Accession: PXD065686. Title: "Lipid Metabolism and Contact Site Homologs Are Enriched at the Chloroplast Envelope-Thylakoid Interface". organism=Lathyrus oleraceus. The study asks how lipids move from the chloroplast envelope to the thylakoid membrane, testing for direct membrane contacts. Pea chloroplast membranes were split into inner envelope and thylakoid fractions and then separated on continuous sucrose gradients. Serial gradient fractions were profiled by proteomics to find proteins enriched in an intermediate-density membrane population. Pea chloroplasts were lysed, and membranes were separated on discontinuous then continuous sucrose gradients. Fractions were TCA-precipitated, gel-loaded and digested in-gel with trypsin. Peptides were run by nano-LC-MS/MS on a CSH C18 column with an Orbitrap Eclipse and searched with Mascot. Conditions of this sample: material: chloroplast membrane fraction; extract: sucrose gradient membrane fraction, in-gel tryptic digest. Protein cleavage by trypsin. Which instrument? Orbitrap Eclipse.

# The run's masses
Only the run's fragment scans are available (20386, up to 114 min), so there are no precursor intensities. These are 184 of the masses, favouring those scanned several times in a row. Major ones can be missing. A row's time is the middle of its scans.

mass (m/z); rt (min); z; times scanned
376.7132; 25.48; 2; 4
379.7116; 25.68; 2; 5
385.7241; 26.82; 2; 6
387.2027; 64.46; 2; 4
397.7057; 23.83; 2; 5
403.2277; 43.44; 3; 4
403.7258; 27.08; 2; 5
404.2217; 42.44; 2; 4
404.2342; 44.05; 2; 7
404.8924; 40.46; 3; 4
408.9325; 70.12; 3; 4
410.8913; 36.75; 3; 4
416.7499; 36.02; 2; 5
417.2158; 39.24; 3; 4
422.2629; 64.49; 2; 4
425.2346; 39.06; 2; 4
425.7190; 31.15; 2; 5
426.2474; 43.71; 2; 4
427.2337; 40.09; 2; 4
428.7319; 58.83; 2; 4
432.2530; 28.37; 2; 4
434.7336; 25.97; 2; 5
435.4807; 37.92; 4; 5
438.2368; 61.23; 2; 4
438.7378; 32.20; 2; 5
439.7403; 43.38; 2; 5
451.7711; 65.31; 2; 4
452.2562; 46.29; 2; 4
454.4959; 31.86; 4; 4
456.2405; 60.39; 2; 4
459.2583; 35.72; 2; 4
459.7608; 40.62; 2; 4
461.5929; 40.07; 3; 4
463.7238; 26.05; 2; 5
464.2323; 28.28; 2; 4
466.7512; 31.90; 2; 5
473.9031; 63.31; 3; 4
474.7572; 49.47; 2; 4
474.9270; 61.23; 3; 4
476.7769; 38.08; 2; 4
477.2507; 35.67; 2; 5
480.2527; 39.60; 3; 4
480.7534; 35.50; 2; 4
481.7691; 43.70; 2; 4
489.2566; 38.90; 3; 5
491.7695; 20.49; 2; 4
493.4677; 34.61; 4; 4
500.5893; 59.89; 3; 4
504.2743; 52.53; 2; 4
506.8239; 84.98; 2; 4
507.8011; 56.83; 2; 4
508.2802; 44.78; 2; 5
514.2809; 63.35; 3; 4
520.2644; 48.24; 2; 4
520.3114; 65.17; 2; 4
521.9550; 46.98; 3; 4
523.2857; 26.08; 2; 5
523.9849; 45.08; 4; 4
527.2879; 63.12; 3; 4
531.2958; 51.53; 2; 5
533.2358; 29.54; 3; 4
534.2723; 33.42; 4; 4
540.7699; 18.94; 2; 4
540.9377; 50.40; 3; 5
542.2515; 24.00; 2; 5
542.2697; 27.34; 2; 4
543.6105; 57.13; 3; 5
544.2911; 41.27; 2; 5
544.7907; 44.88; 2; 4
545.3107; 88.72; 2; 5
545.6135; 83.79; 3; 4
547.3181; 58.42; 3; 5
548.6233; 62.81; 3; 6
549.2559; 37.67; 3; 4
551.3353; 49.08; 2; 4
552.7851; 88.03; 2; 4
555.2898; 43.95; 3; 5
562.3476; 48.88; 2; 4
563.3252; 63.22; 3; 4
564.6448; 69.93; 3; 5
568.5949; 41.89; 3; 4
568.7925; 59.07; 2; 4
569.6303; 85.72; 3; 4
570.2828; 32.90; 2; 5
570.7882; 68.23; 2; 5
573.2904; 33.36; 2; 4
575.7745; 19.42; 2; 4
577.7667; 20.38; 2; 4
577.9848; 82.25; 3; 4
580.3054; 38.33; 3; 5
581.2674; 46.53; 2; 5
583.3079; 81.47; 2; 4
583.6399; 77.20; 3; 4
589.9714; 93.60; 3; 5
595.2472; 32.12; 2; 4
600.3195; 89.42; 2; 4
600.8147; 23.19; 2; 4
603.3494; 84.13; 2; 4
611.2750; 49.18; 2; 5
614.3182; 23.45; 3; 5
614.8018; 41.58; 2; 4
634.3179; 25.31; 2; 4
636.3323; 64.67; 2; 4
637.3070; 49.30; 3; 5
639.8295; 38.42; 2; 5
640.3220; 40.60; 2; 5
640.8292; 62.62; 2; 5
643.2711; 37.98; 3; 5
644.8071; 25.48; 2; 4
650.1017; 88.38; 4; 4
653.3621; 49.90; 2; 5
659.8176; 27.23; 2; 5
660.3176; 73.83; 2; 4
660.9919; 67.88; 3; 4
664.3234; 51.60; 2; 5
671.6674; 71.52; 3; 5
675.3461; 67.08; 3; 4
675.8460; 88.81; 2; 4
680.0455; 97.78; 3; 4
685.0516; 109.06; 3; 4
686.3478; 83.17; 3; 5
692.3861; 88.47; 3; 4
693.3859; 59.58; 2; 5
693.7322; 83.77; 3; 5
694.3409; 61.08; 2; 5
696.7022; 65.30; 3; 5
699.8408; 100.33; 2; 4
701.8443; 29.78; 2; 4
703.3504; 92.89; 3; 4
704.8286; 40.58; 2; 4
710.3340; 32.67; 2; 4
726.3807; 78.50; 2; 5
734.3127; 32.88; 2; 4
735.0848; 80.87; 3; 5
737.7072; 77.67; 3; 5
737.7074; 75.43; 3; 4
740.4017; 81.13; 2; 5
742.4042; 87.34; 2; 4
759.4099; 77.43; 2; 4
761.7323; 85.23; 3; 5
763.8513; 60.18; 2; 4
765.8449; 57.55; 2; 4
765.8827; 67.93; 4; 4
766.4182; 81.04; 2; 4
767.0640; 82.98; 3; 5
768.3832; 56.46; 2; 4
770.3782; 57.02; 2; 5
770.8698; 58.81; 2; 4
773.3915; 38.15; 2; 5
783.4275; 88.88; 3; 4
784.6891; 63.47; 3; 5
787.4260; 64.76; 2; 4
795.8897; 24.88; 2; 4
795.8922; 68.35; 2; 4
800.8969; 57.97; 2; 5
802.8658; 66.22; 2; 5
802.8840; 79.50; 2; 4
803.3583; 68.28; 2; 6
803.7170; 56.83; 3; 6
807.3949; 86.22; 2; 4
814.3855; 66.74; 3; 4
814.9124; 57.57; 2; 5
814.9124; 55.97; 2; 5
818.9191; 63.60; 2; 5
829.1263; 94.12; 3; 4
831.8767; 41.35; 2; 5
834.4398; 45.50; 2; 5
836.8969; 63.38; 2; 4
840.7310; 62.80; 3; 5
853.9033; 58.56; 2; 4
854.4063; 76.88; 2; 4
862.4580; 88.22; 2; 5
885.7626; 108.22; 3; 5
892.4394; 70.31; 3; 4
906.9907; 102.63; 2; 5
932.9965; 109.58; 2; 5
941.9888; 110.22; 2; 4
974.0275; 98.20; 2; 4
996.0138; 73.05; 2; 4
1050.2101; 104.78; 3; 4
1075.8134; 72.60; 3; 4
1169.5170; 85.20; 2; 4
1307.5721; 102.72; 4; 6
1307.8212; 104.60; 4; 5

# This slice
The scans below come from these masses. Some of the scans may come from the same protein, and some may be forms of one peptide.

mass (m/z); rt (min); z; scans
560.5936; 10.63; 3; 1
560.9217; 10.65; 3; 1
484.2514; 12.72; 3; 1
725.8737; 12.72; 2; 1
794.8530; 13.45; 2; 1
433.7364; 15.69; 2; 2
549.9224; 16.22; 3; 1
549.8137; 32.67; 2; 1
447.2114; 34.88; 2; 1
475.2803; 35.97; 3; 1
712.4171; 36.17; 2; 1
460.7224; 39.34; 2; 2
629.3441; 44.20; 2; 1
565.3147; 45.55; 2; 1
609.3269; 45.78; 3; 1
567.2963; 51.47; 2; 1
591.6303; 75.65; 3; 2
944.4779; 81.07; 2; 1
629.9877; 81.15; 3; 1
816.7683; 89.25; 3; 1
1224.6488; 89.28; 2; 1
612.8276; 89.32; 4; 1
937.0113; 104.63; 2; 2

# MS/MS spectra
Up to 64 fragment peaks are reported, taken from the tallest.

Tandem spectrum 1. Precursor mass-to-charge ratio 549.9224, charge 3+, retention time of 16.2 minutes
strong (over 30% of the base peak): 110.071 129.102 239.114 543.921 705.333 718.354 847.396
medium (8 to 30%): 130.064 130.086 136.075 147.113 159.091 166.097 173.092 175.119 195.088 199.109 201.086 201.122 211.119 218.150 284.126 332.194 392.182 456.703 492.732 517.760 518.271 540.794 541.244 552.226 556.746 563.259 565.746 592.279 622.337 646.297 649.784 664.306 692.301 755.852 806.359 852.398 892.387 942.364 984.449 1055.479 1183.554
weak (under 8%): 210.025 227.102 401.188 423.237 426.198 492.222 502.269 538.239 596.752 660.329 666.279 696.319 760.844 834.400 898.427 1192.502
ID: HTPEGAAHEAEWNAK (near certain)
Protein: transketolase (KIW84_066448, A0A9D4WI64)
Fragment matches: imm(H) 110.07; y1-H2O+ 129.10; y1-NH3+ 130.09; y1+ 147.11; imm(W) 159.09; EA-CO internal 173.09; TP internal 199.11; EA internal 201.09; y2-NH3+ 201.12; a2+ 211.12; y2+ 218.15; PE internal 227.10; b2+ 239.11; PEG internal 284.13; y3+ 332.19; b8-H2O++ 392.18; b8++ 401.19; PEGAA internal 426.20; b9-H2O++ 456.70; b10-H2O++ 492.22; y8++ 492.73; y4+ 518.27; p-H2O+++ 543.92; b11-H2O++ 556.75; PEGAAH internal 563.26; b11++ 565.75; y11++ 592.28; b7-H2O+ 646.30; b12-H2O++ 649.78; b7+ 664.31; y13-H2O++ 696.32; y13++ 705.33; y6+ 718.35; y14++ 755.85; y7+ 847.40; y8+ 984.45; y9+ 1055.48; y11+ 1183.55

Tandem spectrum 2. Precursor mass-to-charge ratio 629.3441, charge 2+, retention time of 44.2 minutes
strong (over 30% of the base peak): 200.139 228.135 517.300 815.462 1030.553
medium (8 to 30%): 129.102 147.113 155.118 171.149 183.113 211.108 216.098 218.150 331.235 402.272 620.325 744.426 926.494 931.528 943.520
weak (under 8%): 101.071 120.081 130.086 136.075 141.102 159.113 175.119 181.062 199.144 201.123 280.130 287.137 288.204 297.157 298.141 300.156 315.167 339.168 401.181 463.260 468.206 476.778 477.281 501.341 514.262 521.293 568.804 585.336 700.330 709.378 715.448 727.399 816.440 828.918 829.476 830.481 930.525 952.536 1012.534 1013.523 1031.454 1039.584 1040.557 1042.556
ID: NLSQANLN(+0.98)ALAK (near certain)
Protein: transketolase (KIW84_066448, A0A9D4WI64)
Fragment matches: imm(Q) 101.07; y1-H2O+ 129.10; y1-NH3+ 130.09; y1+ 147.11; a2+ 200.14; y2-NH3+ 201.12; b2-NH3+ 211.11; SQ internal 216.10; y2+ 218.15; b2+ 228.14; SQA internal 287.14; b3-H2O+ 297.16; b3-NH3+ 298.14; LN(+0.98)A internal 300.16; b3+ 315.17; y3+ 331.24; SQAN internal 401.18; y4+ 402.27; b5+ 514.26; y5+ 517.30; y7-NH3+ 727.40; y7+ 744.43; y8+ 815.46; y9-NH3+ 926.49; y9+ 943.52; y10-H2O+ 1012.53; y10-NH3+ 1013.52; y10+ 1030.55

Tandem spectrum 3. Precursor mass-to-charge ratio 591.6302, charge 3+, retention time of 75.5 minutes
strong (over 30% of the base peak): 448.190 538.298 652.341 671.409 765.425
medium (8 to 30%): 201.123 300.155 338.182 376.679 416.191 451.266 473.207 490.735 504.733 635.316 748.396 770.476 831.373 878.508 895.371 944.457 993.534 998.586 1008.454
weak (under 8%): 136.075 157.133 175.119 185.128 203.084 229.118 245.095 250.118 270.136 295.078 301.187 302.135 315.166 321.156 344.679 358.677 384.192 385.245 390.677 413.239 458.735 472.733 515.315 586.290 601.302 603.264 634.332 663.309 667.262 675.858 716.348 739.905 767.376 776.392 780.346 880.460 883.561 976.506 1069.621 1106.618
ID: MM(+31.99)KPM(+15.99)IDILNSLYR (toss-up); else M(+31.99)MKPM(+15.99)IDILNSLYR (long shot)
Protein: AB hydrolase-1 domain-containing protein (KIW84_052192, A0A9D4WPN5)
Fragment matches (top candidate): imm(Y) 136.08; y1+ 175.12; SL internal 201.12; b3-H2O++ 203.08; ID internal 229.12; PM(+15.99) internal 245.10; b2+ 295.08; LNS internal 315.17; y2-NH3+ 321.16; y2+ 338.18; b6++ 390.68; b7++ 448.19; y3+ 451.27; PM(+15.99)ID internal 473.21; b8++ 504.73; y4+ 538.30; PM(+15.99)IDI internal 586.29; b5-CH4SO+ 603.26; y5-H2O+ 634.33; y5-NH3+ 635.32; y5+ 652.34; b5+ 667.26; y11++ 675.86; b6-CH4SO+ 716.35; y12++ 739.91; y6-NH3+ 748.40; y6+ 765.43; b6+ 780.35; b7-CH4SO+ 831.37; y7+ 878.51; b7+ 895.37; b8-CH4SO+ 944.46; y8-NH3+ 976.51; y8+ 993.53; b8+ 1008.45; y9+ 1106.62

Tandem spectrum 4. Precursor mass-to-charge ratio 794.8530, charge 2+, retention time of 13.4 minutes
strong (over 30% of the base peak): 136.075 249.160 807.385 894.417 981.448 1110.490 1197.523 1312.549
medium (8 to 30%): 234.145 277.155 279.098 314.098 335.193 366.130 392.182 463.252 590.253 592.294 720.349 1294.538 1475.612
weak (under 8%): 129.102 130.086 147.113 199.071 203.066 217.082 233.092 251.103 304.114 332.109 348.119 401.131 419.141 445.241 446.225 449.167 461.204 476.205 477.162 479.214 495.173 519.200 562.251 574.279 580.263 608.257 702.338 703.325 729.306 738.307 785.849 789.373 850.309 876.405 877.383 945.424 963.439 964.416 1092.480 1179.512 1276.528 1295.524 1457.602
ID: IYDSESSSQEQTSK (near certain)
Protein: AB hydrolase-1 domain-containing protein (KIW84_052192, A0A9D4WPN5)
Fragment matches: y1-H2O+ 129.10; y1-NH3+ 130.09; imm(Y) 136.08; y1+ 147.11; SE-H2O internal 199.07; DS internal 203.07; SE internal 217.08; y2+ 234.15; a2+ 249.16; YD-CO internal 251.10; b2+ 277.16; YD internal 279.10; SES internal 304.11; DSE-H2O internal 314.10; DSE internal 332.11; y3+ 335.19; YDS-H2O internal 348.12; YDS internal 366.13; b3+ 392.18; DSES internal 419.14; y4-H2O+ 445.24; y4-NH3+ 446.23; b4-H2O+ 461.20; y4+ 463.25; b4+ 479.21; YDSE internal 495.17; y5-H2O+ 574.28; a5+ 580.26; y5+ 592.29; b5+ 608.26; y6-H2O+ 702.34; y6-NH3+ 703.33; y6+ 720.35; y13-H2O++ 729.31; y13++ 738.31; p-H2O++ 785.85; y7-H2O+ 789.37; y7+ 807.39; y8-H2O+ 876.41; y8-NH3+ 877.38; y8+ 894.42; y9-H2O+ 963.44; y9-NH3+ 964.42; y9+ 981.45; y10-H2O+ 1092.48; y10+ 1110.49; y11-H2O+ 1179.51; y11+ 1197.52; y12-H2O+ 1294.54; y12-NH3+ 1295.52; y12+ 1312.55; y13-H2O+ 1457.60; y13+ 1475.61

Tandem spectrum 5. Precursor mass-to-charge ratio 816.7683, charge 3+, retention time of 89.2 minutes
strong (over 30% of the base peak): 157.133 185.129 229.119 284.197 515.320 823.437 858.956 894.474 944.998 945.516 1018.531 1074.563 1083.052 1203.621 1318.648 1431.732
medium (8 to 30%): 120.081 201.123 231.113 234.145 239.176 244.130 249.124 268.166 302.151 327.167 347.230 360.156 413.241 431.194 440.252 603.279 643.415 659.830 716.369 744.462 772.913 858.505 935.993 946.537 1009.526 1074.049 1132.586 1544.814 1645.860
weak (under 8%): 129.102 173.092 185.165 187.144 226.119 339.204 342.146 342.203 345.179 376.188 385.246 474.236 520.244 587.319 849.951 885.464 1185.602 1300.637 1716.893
ID: ALVEFTAATLLDEESNTKPALSK (near certain)
Protein: AB hydrolase-1 domain-containing protein (KIW84_052192, A0A9D4WPN5)
Fragment matches: imm(F) 120.08; y1-H2O+ 129.10; a2+ 157.13; TA internal 173.09; b2+ 185.13; y4-NH3++ 201.12; TAA-H2O internal 226.12; VE internal 229.12; FT-H2O internal 231.11; y2+ 234.15; TAA internal 244.13; FT internal 249.12; b3+ 284.20; LVE internal 342.20; TAAT internal 345.18; y3+ 347.23; VEF internal 376.19; a4+ 385.25; b4+ 413.24; y5+ 515.32; y6+ 643.42; y12++ 659.83; y13++ 716.37; y7+ 744.46; y14++ 772.91; y15++ 823.44; y16-H2O++ 849.95; y8+ 858.51; y16++ 858.96; y17-H2O++ 885.46; y17++ 894.47; y18-H2O++ 935.99; y18++ 945.00; y19-H2O++ 1009.53; y19++ 1018.53; y20-H2O++ 1074.05; y20++ 1083.05; y21++ 1132.59; y11-H2O+ 1185.60; y11+ 1203.62; y12-H2O+ 1300.64; y12+ 1318.65; y13+ 1431.73; y14+ 1544.81; y15+ 1645.86; y16+ 1716.89

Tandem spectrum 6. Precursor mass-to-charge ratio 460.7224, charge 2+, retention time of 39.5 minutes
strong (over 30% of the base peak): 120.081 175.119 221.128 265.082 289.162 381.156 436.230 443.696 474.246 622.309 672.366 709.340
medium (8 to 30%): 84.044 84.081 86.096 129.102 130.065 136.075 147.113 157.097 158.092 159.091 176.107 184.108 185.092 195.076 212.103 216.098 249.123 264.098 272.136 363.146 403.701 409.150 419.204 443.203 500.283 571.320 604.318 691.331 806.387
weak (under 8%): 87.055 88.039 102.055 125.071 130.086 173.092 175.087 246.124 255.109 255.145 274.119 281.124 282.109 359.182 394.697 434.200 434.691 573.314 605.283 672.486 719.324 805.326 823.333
ID: NPSWFNR (near certain)
Protein: transketolase (KIW84_066448, A0A9D4WI64)
Fragment matches: a1+ 87.06; imm(F) 120.08; PS-CO internal 157.10; y1-NH3+ 158.09; imm(W) 159.09; y1+ 175.12; a2+ 184.11; PS internal 185.09; b2-NH3+ 195.08; b2+ 212.10; SW-CO internal 246.12; y2-NH3+ 272.14; SW internal 274.12; b3-H2O+ 281.12; b3-NH3+ 282.11; y2+ 289.16; y6-H2O++ 394.70; y6++ 403.70; y3-NH3+ 419.20; y3+ 436.23; y4-NH3+ 605.28; y4+ 622.31; y5-H2O+ 691.33; y5+ 709.34; y6+ 806.39

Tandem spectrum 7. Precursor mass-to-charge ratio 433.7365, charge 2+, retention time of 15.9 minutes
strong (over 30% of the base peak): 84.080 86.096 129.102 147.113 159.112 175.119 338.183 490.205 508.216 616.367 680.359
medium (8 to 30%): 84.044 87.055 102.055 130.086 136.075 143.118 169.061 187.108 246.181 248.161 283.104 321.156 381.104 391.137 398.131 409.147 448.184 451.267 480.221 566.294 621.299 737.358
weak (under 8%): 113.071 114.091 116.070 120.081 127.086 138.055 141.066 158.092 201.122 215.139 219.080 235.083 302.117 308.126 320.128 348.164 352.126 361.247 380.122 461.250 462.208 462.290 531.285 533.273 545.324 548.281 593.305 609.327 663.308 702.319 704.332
ID: SVAM(+15.99)TITK (near certain)
Protein: AB hydrolase-1 domain-containing protein (KIW84_052192, A0A9D4WPN5)
Fragment matches: imm(K-NH3) 84.08; imm(L/I) 86.10; y1-H2O+ 129.10; y1-NH3+ 130.09; y1+ 147.11; a2+ 159.11; b2+ 187.11; y2+ 248.16; AM(+15.99)T-H2O internal 302.12; AM(+15.99)T internal 320.13; y3+ 361.25; y4+ 462.29; y5+ 609.33; y6-CH4SO+ 616.37; y6+ 680.36

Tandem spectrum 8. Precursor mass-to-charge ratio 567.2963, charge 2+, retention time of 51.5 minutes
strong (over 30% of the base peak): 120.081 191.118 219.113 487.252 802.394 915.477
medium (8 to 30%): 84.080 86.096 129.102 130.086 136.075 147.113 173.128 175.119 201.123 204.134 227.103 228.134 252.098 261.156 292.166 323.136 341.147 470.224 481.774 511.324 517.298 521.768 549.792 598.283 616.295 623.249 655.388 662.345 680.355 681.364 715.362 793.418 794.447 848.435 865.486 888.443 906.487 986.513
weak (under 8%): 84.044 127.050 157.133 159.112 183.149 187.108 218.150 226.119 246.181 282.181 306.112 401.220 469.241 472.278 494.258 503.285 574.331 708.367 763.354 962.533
ID: FALSVEPENK (near certain)
Protein: hydroxyacylglutathione hydrolase (KIW84_057983, A0A9D4X7H7)
Fragment matches: imm(E-H2O) 84.04; imm(K-NH3) 84.08; imm(L/I) 86.10; imm(F) 120.08; y1-H2O+ 129.10; y1-NH3+ 130.09; y1+ 147.11; SV-CO internal 159.11; LS-CO internal 173.13; SV internal 187.11; a2+ 191.12; LS internal 201.12; b2+ 219.11; EP internal 227.10; y2+ 261.16; PEN-H2O internal 323.14; PEN internal 341.15; b4-H2O+ 401.22; y4-H2O+ 469.24; y4-NH3+ 470.22; y4+ 487.25; y5-H2O+ 598.28; y5+ 616.30; y6+ 715.36; y7+ 802.39; y8+ 915.48; y9+ 986.51

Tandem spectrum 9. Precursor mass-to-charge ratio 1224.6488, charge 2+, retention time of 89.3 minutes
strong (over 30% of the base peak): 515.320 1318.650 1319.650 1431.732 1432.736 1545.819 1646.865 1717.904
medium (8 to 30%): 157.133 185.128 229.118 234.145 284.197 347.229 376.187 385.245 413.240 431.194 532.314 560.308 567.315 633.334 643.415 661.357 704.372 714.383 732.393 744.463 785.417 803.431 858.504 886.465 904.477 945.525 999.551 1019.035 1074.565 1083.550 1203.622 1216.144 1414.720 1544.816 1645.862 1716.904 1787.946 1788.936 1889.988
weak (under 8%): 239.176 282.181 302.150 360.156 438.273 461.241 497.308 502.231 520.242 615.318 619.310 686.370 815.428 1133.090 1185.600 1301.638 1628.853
Same neutral mass as scan 5, in a different charge state and at about the same time. Recurring here: scan 5's y7+, y8+, y11+, y12+, y13+, y14+, y15+ and y16+.
ID: ALVEFTAATLLDEESNTKPALSK (near certain)
Protein: AB hydrolase-1 domain-containing protein (KIW84_052192, A0A9D4WPN5)
Fragment matches: a2+ 157.13; b2+ 185.13; VE internal 229.12; y2+ 234.15; PAL internal 282.18; b3+ 284.20; y3+ 347.23; VEF internal 376.19; a4+ 385.25; b4+ 413.24; y5-H2O+ 497.31; y5+ 515.32; a5+ 532.31; b5+ 560.31; y6+ 643.42; b6+ 661.36; b7-H2O+ 714.38; b7+ 732.39; y7+ 744.46; b8-H2O+ 785.42; b8+ 803.43; y8+ 858.50; b9-H2O+ 886.47; b9+ 904.48; b10-H2O+ 999.55; y11+ 1203.62; p-NH3++ 1216.14; y12+ 1318.65; y12+ isotope 1319.65; y13+ 1431.73; y13+ isotope 1432.74; y14+ 1544.82; y14+ isotope 1545.82; y15-NH3+ 1628.85; y15+ 1645.86; y15+ isotope 1646.87; y16+ 1716.90; y17+ 1787.95; y17+ isotope 1788.94

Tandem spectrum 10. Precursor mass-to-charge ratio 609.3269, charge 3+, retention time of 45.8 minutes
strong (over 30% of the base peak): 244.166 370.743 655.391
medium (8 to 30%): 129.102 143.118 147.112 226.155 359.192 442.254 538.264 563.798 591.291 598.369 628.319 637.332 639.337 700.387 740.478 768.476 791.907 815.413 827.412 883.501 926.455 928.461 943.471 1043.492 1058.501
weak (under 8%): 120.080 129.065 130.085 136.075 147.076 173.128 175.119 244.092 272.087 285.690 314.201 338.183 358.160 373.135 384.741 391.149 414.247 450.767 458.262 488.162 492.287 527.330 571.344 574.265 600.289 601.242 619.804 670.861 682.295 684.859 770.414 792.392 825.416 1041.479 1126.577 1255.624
ID: RKEIAGIDQDELVDPK (near certain)
Protein: AB hydrolase-1 domain-containing protein (KIW84_052192, A0A9D4WPN5)
Fragment matches: AG internal 129.07; y1-H2O+ 129.10; y1-NH3+ 130.09; y1+ 147.11; y2-H2O+ 226.16; DQ internal 244.09; y2+ 244.17; DEL internal 358.16; y3+ 359.19; QDE internal 373.14; b7++ 384.74; b3+ 414.25; b8++ 442.25; y4+ 458.26; DQDE internal 488.16; b4+ 527.33; b10++ 563.80; y5+ 571.34; b5+ 598.37; b11-NH3++ 619.80; b11++ 628.32; b6+ 655.39; b12++ 684.86; y6+ 700.39; a7+ 740.48; b7+ 768.48; b14++ 791.91; y7+ 815.41; b8+ 883.50; y8-NH3+ 926.46; y8+ 943.47; y9-NH3+ 1041.48; y9+ 1058.50; b10+ 1126.58; b11+ 1255.62

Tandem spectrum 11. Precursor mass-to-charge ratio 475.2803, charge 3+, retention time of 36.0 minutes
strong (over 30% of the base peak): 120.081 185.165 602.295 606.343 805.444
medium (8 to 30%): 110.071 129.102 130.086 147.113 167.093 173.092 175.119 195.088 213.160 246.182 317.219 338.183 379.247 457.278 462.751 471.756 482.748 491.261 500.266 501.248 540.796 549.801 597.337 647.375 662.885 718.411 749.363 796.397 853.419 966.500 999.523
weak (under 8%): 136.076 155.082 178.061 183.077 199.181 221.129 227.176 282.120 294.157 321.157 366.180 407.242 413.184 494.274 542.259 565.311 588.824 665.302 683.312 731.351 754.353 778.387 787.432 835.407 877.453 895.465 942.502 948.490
ID: VILVGHSAGSSVAVK (near certain)
Protein: AB hydrolase-1 domain-containing protein (KIW84_052192, A0A9D4WPN5)
Fragment matches: imm(H) 110.07; y1-H2O+ 129.10; y1-NH3+ 130.09; y1+ 147.11; GH-CO internal 167.09; a2+ 185.17; GH internal 195.09; IL-CO internal 199.18; b2+ 213.16; IL internal 227.18; y2+ 246.18; GHS internal 282.12; VGH internal 294.16; y3+ 317.22; LVGH internal 407.24; y10-H2O++ 462.75; y10++ 471.76; y11-H2O++ 491.26; y11++ 500.27; y12-H2O++ 540.80; y12++ 549.80; y13-H2O++ 597.34; y13++ 606.34; y7+ 647.38; y14++ 662.89; y8+ 718.41; y9-H2O+ 787.43; y9+ 805.44; y10+ 942.50; y11+ 999.52

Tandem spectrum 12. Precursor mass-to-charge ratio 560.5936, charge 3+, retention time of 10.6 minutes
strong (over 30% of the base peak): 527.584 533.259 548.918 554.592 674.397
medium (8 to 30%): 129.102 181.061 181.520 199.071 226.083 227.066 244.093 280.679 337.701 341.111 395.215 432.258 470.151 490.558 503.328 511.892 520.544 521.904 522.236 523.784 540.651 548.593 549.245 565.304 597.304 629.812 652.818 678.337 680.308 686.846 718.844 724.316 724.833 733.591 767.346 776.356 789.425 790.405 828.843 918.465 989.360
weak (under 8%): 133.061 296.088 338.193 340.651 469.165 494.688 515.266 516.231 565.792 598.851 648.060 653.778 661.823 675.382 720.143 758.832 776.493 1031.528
ID: QDNEM(+15.99)KEDNGSIRK (near certain)
Protein: AB hydrolase-1 domain-containing protein (KIW84_052192, A0A9D4WPN5)
Fragment matches: y1-H2O+ 129.10; b2-H2O+ 226.08; b2-NH3+ 227.07; b2+ 244.09; y5++ 280.68; y6++ 337.70; b3-NH3+ 341.11; y7++ 395.22; b4-H2O+ 469.17; b4-NH3+ 470.15; b8-H2O++ 494.69; y4+ 503.33; y9-NH3++ 515.27; y9++ 523.78; p-H2O+++ 554.59; y10-CH4SO++ 565.30; y10++ 597.30; y11-H2O++ 652.82; y11++ 661.82; y6+ 674.40; y12-CH4SO++ 686.85; y12++ 718.84; y13++ 776.36; y7+ 789.43; y8+ 918.47; b8-NH3+ 989.36

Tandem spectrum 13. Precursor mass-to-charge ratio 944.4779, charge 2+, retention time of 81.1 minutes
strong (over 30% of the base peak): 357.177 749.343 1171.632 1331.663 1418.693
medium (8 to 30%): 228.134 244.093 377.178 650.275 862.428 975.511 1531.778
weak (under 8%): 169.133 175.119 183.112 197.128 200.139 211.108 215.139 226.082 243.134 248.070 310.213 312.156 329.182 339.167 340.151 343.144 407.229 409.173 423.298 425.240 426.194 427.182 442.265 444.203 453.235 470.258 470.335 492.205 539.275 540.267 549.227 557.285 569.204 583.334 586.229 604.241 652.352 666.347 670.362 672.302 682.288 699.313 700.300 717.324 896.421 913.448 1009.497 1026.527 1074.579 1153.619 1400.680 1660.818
ID: LNEISC(+57.02)PVLIVTGDSDR (near certain)
Protein: AB hydrolase-1 domain-containing protein (KIW84_052192, A0A9D4WPN5)
Fragment matches: PV-CO internal 169.13; y1+ 175.12; PV internal 197.13; a2+ 200.14; b2-NH3+ 211.11; EI-CO internal 215.14; NE-H2O internal 226.08; b2+ 228.13; EI internal 243.13; NE internal 244.09; SC(+57.02) internal 248.07; PVL internal 310.21; a3+ 329.18; b3-H2O+ 339.17; b3-NH3+ 340.15; b3+ 357.18; y3+ 377.18; PVLI internal 423.30; a4+ 442.27; b4-NH3+ 453.24; b4+ 470.26; y4+ 492.21; b5-NH3+ 540.27; y5+ 549.23; y6+ 650.28; b6-H2O+ 699.31; b6-NH3+ 700.30; b6+ 717.32; y7+ 749.34; y8+ 862.43; b8-NH3+ 896.42; b8+ 913.45; y9+ 975.51; b9-NH3+ 1009.50; b9+ 1026.53; y10+ 1074.58; y11-H2O+ 1153.62; y11+ 1171.63; y12+ 1331.66; y13-H2O+ 1400.68; y13+ 1418.69; y14+ 1531.78; y15+ 1660.82

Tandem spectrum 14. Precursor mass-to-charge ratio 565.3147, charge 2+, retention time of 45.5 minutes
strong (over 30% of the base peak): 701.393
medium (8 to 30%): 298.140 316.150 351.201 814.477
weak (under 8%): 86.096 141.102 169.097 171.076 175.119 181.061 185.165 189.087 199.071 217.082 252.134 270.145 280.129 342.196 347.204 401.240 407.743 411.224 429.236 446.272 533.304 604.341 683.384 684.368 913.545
ID: ESVLPASVTAR (near certain)
Protein: transketolase (KIW84_066448, A0A9D4WI64)
Fragment matches: imm(L/I) 86.10; PA-CO internal 141.10; PA internal 169.10; y1+ 175.12; a2+ 189.09; b2-H2O+ 199.07; b2+ 217.08; b3-H2O+ 298.14; b3+ 316.15; y7-H2O++ 342.20; y3+ 347.20; y7++ 351.20; a4+ 401.24; y8++ 407.74; b4-H2O+ 411.22; b4+ 429.24; y4+ 446.27; y5+ 533.30; y6+ 604.34; y7-H2O+ 683.38; y7+ 701.39; y8+ 814.48; y9+ 913.55

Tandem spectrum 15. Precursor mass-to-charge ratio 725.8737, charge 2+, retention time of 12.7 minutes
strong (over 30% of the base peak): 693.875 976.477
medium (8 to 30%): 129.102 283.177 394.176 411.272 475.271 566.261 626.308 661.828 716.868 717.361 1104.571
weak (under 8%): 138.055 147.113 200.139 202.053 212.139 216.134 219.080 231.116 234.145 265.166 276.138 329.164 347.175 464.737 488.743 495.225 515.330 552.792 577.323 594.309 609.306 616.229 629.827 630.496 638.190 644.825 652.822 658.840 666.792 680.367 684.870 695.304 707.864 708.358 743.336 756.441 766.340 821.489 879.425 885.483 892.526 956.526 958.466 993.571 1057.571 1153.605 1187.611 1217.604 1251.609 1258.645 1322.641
ID: KAM(+15.99)KPLAEATC(+57.02)SK (near certain)
Protein: AB hydrolase-1 domain-containing protein (KIW84_052192, A0A9D4WPN5)
Fragment matches: y1-H2O+ 129.10; y1+ 147.11; b2+ 200.14; y2-H2O+ 216.13; AM(+15.99) internal 219.08; y2+ 234.15; M(+15.99)K internal 276.14; b3-CH4SO+ 283.18; b3-H2O+ 329.16; b3+ 347.18; y3+ 394.18; b4-CH4SO+ 411.27; b4+ 475.27; y9++ 488.74; y4+ 495.23; y10++ 552.79; y5+ 566.26; y11-CH4SO++ 594.31; b11++ 609.31; y11++ 626.31; y12-CH4SO++ 629.83; b12++ 652.82; y12++ 661.83; p-CH4SO++ 693.88; y6+ 695.30; p-H2O++ 716.87; p-NH3++ 717.36; b7+ 756.44; y7+ 766.34; b8-CH4SO+ 821.49; y8+ 879.43; b8+ 885.48; b9-CH4SO+ 892.53; b9+ 956.53; y9-H2O+ 958.47; y9+ 976.48; b10-CH4SO+ 993.57; b10+ 1057.57; y10+ 1104.57; b11-CH4SO+ 1153.61; y11-CH4SO+ 1187.61; b11+ 1217.60; y11+ 1251.61; y12-CH4SO+ 1258.65; y12+ 1322.64

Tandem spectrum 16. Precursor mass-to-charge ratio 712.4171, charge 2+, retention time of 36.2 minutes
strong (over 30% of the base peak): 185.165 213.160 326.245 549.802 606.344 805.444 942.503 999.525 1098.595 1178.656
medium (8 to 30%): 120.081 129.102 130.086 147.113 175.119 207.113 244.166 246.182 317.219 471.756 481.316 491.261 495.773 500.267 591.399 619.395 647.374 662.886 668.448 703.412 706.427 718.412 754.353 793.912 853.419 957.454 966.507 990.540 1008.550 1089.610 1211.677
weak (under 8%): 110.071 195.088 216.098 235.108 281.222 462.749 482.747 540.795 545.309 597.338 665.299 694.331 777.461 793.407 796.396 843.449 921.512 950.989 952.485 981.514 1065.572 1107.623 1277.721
The same neutral mass as scan 11, in a different charge state and at about the same time. Shared peaks include scan 11's y9+, y10+, y10++, y11+, y11++, y12++, y13++ and y14++.
ID: VILVGHSAGSSVAVK (near certain)
Protein: AB hydrolase-1 domain-containing protein (KIW84_052192, A0A9D4WPN5)
Fragment matches: imm(H) 110.07; y1-H2O+ 129.10; y1-NH3+ 130.09; y1+ 147.11; a2+ 185.17; GH internal 195.09; b2+ 213.16; SAG internal 216.10; y2+ 246.18; y3+ 317.22; b3+ 326.25; y10-H2O++ 462.75; y10++ 471.76; y11-H2O++ 491.26; b11-H2O++ 495.77; y11++ 500.27; y12-H2O++ 540.80; b12-H2O++ 545.31; y12++ 549.80; a6+ 591.40; y13-H2O++ 597.34; y13++ 606.34; b6+ 619.40; y7+ 647.37; y14++ 662.89; p-H2O++ 703.41; b7+ 706.43; y8+ 718.41; b8+ 777.46; y9+ 805.44; b10+ 921.51; y10+ 942.50; y11-H2O+ 981.51; b11-H2O+ 990.54; y11+ 999.53; b11+ 1008.55; b12-H2O+ 1089.61; y12+ 1098.60; b12+ 1107.62; b13+ 1178.66; y13+ 1211.68; b14+ 1277.72

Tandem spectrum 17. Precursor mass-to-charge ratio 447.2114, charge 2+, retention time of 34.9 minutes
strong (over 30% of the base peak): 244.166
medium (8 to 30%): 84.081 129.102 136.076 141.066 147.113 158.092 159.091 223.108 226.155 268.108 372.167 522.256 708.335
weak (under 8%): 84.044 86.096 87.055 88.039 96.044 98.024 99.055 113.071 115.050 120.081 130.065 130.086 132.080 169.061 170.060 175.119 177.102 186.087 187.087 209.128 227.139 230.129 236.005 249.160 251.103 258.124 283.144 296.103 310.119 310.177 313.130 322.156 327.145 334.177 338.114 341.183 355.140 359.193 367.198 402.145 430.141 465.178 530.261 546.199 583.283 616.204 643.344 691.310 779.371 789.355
ID: NAWYDPK (near certain)
Protein: AB hydrolase-1 domain-containing protein (KIW84_052192, A0A9D4WPN5)
Fragment matches: imm(K-NH3) 84.08; a1+ 87.06; imm(D) 88.04; y1-H2O+ 129.10; y1-NH3+ 130.09; imm(Y) 136.08; y1+ 147.11; a2+ 158.09; imm(W) 159.09; b2-NH3+ 169.06; b2+ 186.09; y2-H2O+ 226.16; y2-NH3+ 227.14; AW-CO internal 230.13; y2+ 244.17; AW internal 258.12; y3-H2O+ 341.18; b3-NH3+ 355.14; y3+ 359.19; b3+ 372.17; WYD internal 465.18; y4+ 522.26; y5-NH3+ 691.31; y5+ 708.34; y6+ 779.37

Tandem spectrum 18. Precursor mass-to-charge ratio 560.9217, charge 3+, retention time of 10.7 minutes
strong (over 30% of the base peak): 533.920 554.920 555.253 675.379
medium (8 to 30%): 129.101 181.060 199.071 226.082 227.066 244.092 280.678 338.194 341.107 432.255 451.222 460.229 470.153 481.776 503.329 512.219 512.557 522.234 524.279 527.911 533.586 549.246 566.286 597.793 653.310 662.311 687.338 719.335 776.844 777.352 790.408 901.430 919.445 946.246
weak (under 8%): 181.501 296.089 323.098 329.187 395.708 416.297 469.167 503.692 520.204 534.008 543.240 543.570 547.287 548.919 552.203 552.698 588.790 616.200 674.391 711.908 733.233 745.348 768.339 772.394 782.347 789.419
Compared with scan 12, this peptide measures about 0.98 Da heavier. Recurring here: that scan's b2+, y4+ and y5++. Shifted by that mass, divided by the ion's charge: scan 12's y6+ to 675.38, y6++ to 338.19, y7+ to 790.41, y7++ to 395.71, y8+ to 919.45.
ID: QDNEM(+15.99)KEDN(+0.98)GSIRK (near certain)
Protein: AB hydrolase-1 domain-containing protein (KIW84_052192, A0A9D4WPN5)
Fragment matches: y1-H2O+ 129.10; b2-H2O+ 226.08; b2-NH3+ 227.07; b2+ 244.09; y5++ 280.68; y6-H2O++ 329.19; y6++ 338.19; b3-NH3+ 341.11; y7++ 395.71; y3+ 416.30; y8-H2O++ 451.22; y8++ 460.23; b4-H2O+ 469.17; b4-NH3+ 470.15; y4+ 503.33; b8++ 503.69; M(+15.99)KED internal 520.20; y9++ 524.28; b9-H2O++ 552.20; b9-NH3++ 552.70; p-H2O+++ 554.92; p-NH3+++ 555.25; y10-H2O++ 588.79; y10++ 597.79; b5-H2O+ 616.20; y11-H2O++ 653.31; y11++ 662.31; y6+ 675.38; y12-CH4SO++ 687.34; y12++ 719.34; y13-NH3++ 768.34; y7-H2O+ 772.39; y13++ 776.84; y13++ isotope 777.35; y7+ 790.41; y8-H2O+ 901.43; y8+ 919.45

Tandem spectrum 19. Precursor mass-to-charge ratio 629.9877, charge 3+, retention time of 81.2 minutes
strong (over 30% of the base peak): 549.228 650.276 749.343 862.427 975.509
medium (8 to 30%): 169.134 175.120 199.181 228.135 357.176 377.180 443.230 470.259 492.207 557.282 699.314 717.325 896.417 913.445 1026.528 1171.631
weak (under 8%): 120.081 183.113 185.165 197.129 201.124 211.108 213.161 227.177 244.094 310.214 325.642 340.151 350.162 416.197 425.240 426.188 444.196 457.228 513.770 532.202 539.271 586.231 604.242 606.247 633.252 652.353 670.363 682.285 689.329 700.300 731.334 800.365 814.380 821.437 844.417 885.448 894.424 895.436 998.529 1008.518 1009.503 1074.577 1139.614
The same neutral mass as scan 13, at another charge and at about the same time. The peaks in common include that scan's y4+, y5+, y6+, y7+, y8+, y9+, y10+ and y11+.
ID: LNEISC(+57.02)PVLIVTGDSDR (near certain)
Protein: AB hydrolase-1 domain-containing protein (KIW84_052192, A0A9D4WPN5)
Fragment matches: PV-CO internal 169.13; y1+ 175.12; IS-H2O internal 183.11; VL-CO internal 185.17; PV internal 197.13; LI-CO internal 199.18; IS internal 201.12; b2-NH3+ 211.11; VL internal 213.16; LI internal 227.18; b2+ 228.14; NE internal 244.09; PVL internal 310.21; y6++ 325.64; b3-NH3+ 340.15; b3+ 357.18; y3+ 377.18; b4+ 470.26; y4+ 492.21; y5-NH3+ 532.20; y5+ 549.23; y6-NH3+ 633.25; y6+ 650.28; a6+ 689.33; b6-H2O+ 699.31; b6-NH3+ 700.30; b6+ 717.33; y7-H2O+ 731.33; y7+ 749.34; b7+ 814.38; y8-H2O+ 844.42; y8+ 862.43; a8+ 885.45; b8-H2O+ 895.44; b8-NH3+ 896.42; b8+ 913.45; y9+ 975.51; a9+ 998.53; b9-H2O+ 1008.52; b9-NH3+ 1009.50; b9+ 1026.53; y10+ 1074.58; b10+ 1139.61; y11+ 1171.63

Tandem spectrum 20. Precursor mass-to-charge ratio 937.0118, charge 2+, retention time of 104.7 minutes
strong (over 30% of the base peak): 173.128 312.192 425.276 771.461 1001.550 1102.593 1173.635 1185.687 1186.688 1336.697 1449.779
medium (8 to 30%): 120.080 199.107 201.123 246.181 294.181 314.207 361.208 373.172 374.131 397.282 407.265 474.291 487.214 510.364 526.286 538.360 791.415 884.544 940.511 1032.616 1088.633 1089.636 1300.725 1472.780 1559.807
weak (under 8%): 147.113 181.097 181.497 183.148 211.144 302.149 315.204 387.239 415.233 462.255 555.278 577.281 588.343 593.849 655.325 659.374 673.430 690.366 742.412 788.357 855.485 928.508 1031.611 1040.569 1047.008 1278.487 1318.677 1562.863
ID: unassigned
Several fragments fit a peptide of similar m/z: LPTIIYATPITLDDLSK (2+, m/z 937.53): y1+ 147.11; b2+ 211.14; b3+ 312.19; b4+ 425.28; y4+ 462.26; b5+ 538.36; y5+ 577.28; y6+ 690.37; y7+ 791.42; y9+ 1001.55; y10+ 1102.59; y11+ 1173.64; y12+ 1336.70; y13+ 1449.78; y14+ 1562.86

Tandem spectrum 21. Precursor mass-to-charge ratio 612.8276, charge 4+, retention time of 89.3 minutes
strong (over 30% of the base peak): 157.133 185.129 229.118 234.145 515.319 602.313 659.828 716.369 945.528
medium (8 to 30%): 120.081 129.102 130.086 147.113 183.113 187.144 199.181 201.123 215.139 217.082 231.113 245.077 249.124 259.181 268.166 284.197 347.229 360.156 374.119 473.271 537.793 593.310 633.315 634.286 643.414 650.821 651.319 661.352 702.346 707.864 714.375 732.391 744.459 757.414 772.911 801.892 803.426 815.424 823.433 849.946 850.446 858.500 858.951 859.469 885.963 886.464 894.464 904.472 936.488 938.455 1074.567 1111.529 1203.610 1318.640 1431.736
Same neutral mass as scan 9, at another charge and at about the same time. The peaks in common include scan 9's y3+, y5+, y6+, y7+, y8+, y11+, y12+ and y13+.
ID: ALVEFTAATLLDEESNTKPALSK (near certain)
Protein: AB hydrolase-1 domain-containing protein (KIW84_052192, A0A9D4WPN5)
Fragment matches: imm(F) 120.08; y1-H2O+ 129.10; y1-NH3+ 130.09; y1+ 147.11; a2+ 157.13; b2+ 185.13; y4-NH3++ 201.12; y6+++ 215.14; ES internal 217.08; VE internal 229.12; FT-H2O internal 231.11; y2+ 234.15; DE internal 245.08; FT internal 249.12; b3+ 284.20; y3+ 347.23; DEE internal 374.12; y9++ 473.27; y5+ 515.32; y10++ 537.79; y11-H2O++ 593.31; y11++ 602.31; y6+ 643.41; y12-H2O++ 650.82; y12-NH3++ 651.32; y12++ 659.83; b6+ 661.35; y13-NH3++ 707.86; b7-H2O+ 714.38; y13++ 716.37; b7+ 732.39; y7+ 744.46; y14++ 772.91; b8+ 803.43; y15++ 823.43; y16-H2O++ 849.95; y16-NH3++ 850.45; y8+ 858.50; y16++ 858.95; y17-NH3++ 885.96; b9-H2O+ 886.46; y17++ 894.46; b9+ 904.47; y18-NH3++ 936.49; y9+ 945.53; y10+ 1074.57; y11+ 1203.61; y12+ 1318.64; y13+ 1431.74

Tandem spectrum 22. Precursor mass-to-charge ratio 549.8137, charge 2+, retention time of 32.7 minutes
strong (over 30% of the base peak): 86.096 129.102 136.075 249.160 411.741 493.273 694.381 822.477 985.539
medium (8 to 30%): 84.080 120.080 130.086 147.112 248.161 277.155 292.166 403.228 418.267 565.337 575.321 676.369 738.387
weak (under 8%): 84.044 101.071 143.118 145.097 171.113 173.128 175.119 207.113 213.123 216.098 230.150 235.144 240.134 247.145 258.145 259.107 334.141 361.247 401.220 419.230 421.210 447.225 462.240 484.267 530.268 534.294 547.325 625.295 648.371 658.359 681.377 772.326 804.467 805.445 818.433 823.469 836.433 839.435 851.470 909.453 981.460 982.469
ID: IYKEFGITK (near certain)
Protein: transketolase (KIW84_066448, A0A9D4WI64)
Fragment matches: imm(E-H2O) 84.04; imm(K-NH3) 84.08; imm(L/I) 86.10; imm(F) 120.08; y1-H2O+ 129.10; y1-NH3+ 130.09; imm(Y) 136.08; GI-CO internal 143.12; y1+ 147.11; GI internal 171.11; y2-H2O+ 230.15; KE-H2O internal 240.13; y2+ 248.16; a2+ 249.16; KE internal 258.15; b2+ 277.16; YK internal 292.17; EFG internal 334.14; y3+ 361.25; y7-NH3++ 403.23; y7++ 411.74; y4+ 418.27; FGIT internal 419.23; YKE internal 421.21; EFGI internal 447.23; KEFG internal 462.24; y8-H2O++ 484.27; y8++ 493.27; b4+ 534.29; y5-H2O+ 547.33; y5+ 565.34; y6-H2O+ 676.37; y6+ 694.38; b6+ 738.39; y7-H2O+ 804.47; y7-NH3+ 805.45; y7+ 822.48; a7+ 823.47; b7+ 851.47; y8+ 985.54

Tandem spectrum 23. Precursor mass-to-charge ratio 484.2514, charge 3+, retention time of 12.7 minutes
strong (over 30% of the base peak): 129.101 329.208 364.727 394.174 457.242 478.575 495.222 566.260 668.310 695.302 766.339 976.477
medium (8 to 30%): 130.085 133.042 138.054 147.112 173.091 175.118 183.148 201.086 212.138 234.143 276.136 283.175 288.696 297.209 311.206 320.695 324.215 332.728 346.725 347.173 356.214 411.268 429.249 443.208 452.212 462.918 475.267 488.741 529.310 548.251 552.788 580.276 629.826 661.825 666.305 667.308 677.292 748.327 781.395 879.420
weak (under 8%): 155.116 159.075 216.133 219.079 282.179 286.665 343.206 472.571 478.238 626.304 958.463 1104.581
The same neutral mass as scan 15, in a different charge state and at about the same time. Shared peaks include scan 15's y7+, y8+, y9+, y9++, y10+, y10++, y11++ and y12++.
ID: KAM(+15.99)KPLAEATC(+57.02)SK (near certain)
Protein: AB hydrolase-1 domain-containing protein (KIW84_052192, A0A9D4WPN5)
Fragment matches: y1-H2O+ 129.10; y1-NH3+ 130.09; imm(C(cam)) 133.04; y1+ 147.11; AT internal 173.09; AE internal 201.09; y2-H2O+ 216.13; AM(+15.99) internal 219.08; y2+ 234.14; M(+15.99)K internal 276.14; PLA internal 282.18; b3-CH4SO+ 283.18; b5++ 286.67; b6++ 343.21; b3+ 347.17; y3+ 394.17; b4-CH4SO+ 411.27; p-CH4SO+++ 462.92; b4+ 475.27; p-NH3+++ 478.58; y9++ 488.74; y4+ 495.22; y5-H2O+ 548.25; y10++ 552.79; y5+ 566.26; y11++ 626.30; y12-CH4SO++ 629.83; y12++ 661.83; y6-H2O+ 677.29; y6+ 695.30; y7-H2O+ 748.33; y7+ 766.34; y8+ 879.42; y9-H2O+ 958.46; y9+ 976.48; y10+ 1104.58

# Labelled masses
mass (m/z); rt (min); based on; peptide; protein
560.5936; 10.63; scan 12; QDNEM(+15.99)KEDNGSIRK; AB hydrolase-1 domain-containing protein (A0A9D4WPN5)
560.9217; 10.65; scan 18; QDNEM(+15.99)KEDN(+0.98)GSIRK; AB hydrolase-1 domain-containing protein (A0A9D4WPN5)
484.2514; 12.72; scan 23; KAM(+15.99)KPLAEATC(+57.02)SK; AB hydrolase-1 domain-containing protein (A0A9D4WPN5)
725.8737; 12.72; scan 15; KAM(+15.99)KPLAEATC(+57.02)SK; AB hydrolase-1 domain-containing protein (A0A9D4WPN5)
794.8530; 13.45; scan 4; IYDSESSSQEQTSK; AB hydrolase-1 domain-containing protein (A0A9D4WPN5)
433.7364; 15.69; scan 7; SVAM(+15.99)TITK; AB hydrolase-1 domain-containing protein (A0A9D4WPN5)
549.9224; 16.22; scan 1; HTPEGAAHEAEWNAK; transketolase (A0A9D4WI64)
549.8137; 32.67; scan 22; IYKEFGITK; transketolase (A0A9D4WI64)
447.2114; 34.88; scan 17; NAWYDPK; AB hydrolase-1 domain-containing protein (A0A9D4WPN5)
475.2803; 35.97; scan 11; VILVGHSAGSSVAVK; AB hydrolase-1 domain-containing protein (A0A9D4WPN5)
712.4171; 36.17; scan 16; VILVGHSAGSSVAVK; AB hydrolase-1 domain-containing protein (A0A9D4WPN5)
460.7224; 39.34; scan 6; NPSWFNR; transketolase (A0A9D4WI64)
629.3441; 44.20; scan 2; NLSQANLN(+0.98)ALAK; transketolase (A0A9D4WI64)
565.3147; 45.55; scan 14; ESVLPASVTAR; transketolase (A0A9D4WI64)
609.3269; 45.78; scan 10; RKEIAGIDQDELVDPK; AB hydrolase-1 domain-containing protein (A0A9D4WPN5)
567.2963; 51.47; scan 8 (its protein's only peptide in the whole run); FALSVEPENK; hydroxyacylglutathione hydrolase (A0A9D4X7H7) (rests on one peptide)
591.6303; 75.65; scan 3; MM(+31.99)KPM(+15.99)IDILNSLYR (site uncertain); AB hydrolase-1 domain-containing protein (A0A9D4WPN5)
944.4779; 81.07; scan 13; LNEISC(+57.02)PVLIVTGDSDR; AB hydrolase-1 domain-containing protein (A0A9D4WPN5)
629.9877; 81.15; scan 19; LNEISC(+57.02)PVLIVTGDSDR; AB hydrolase-1 domain-containing protein (A0A9D4WPN5)
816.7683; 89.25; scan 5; ALVEFTAATLLDEESNTKPALSK; AB hydrolase-1 domain-containing protein (A0A9D4WPN5)
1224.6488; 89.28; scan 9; ALVEFTAATLLDEESNTKPALSK; AB hydrolase-1 domain-containing protein (A0A9D4WPN5)
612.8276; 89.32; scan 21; ALVEFTAATLLDEESNTKPALSK; AB hydrolase-1 domain-containing protein (A0A9D4WPN5)
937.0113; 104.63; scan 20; unknown; -

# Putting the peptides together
- Scans 1, 2, 6, 14 and 22: 5 peptides of transketolase (KIW84_066448, A0A9D4WI64). These scans cover residues 123-129, 371-385, 430-441, 671-681 and 717-725 of its 739 residues.
- Scans 3, 4, 5, 7, 9, 10, 11, 12, 13, 15, 16, 17, 18, 19, 21 and 23: 10 peptides of AB hydrolase-1 domain-containing protein (KIW84_052192, A0A9D4WPN5). These scans cover residues 71-86, 107-120, 140-152, 203-217, 253-266, 282-303, 333-339, 361-383 and 385-401 of its 462 residues.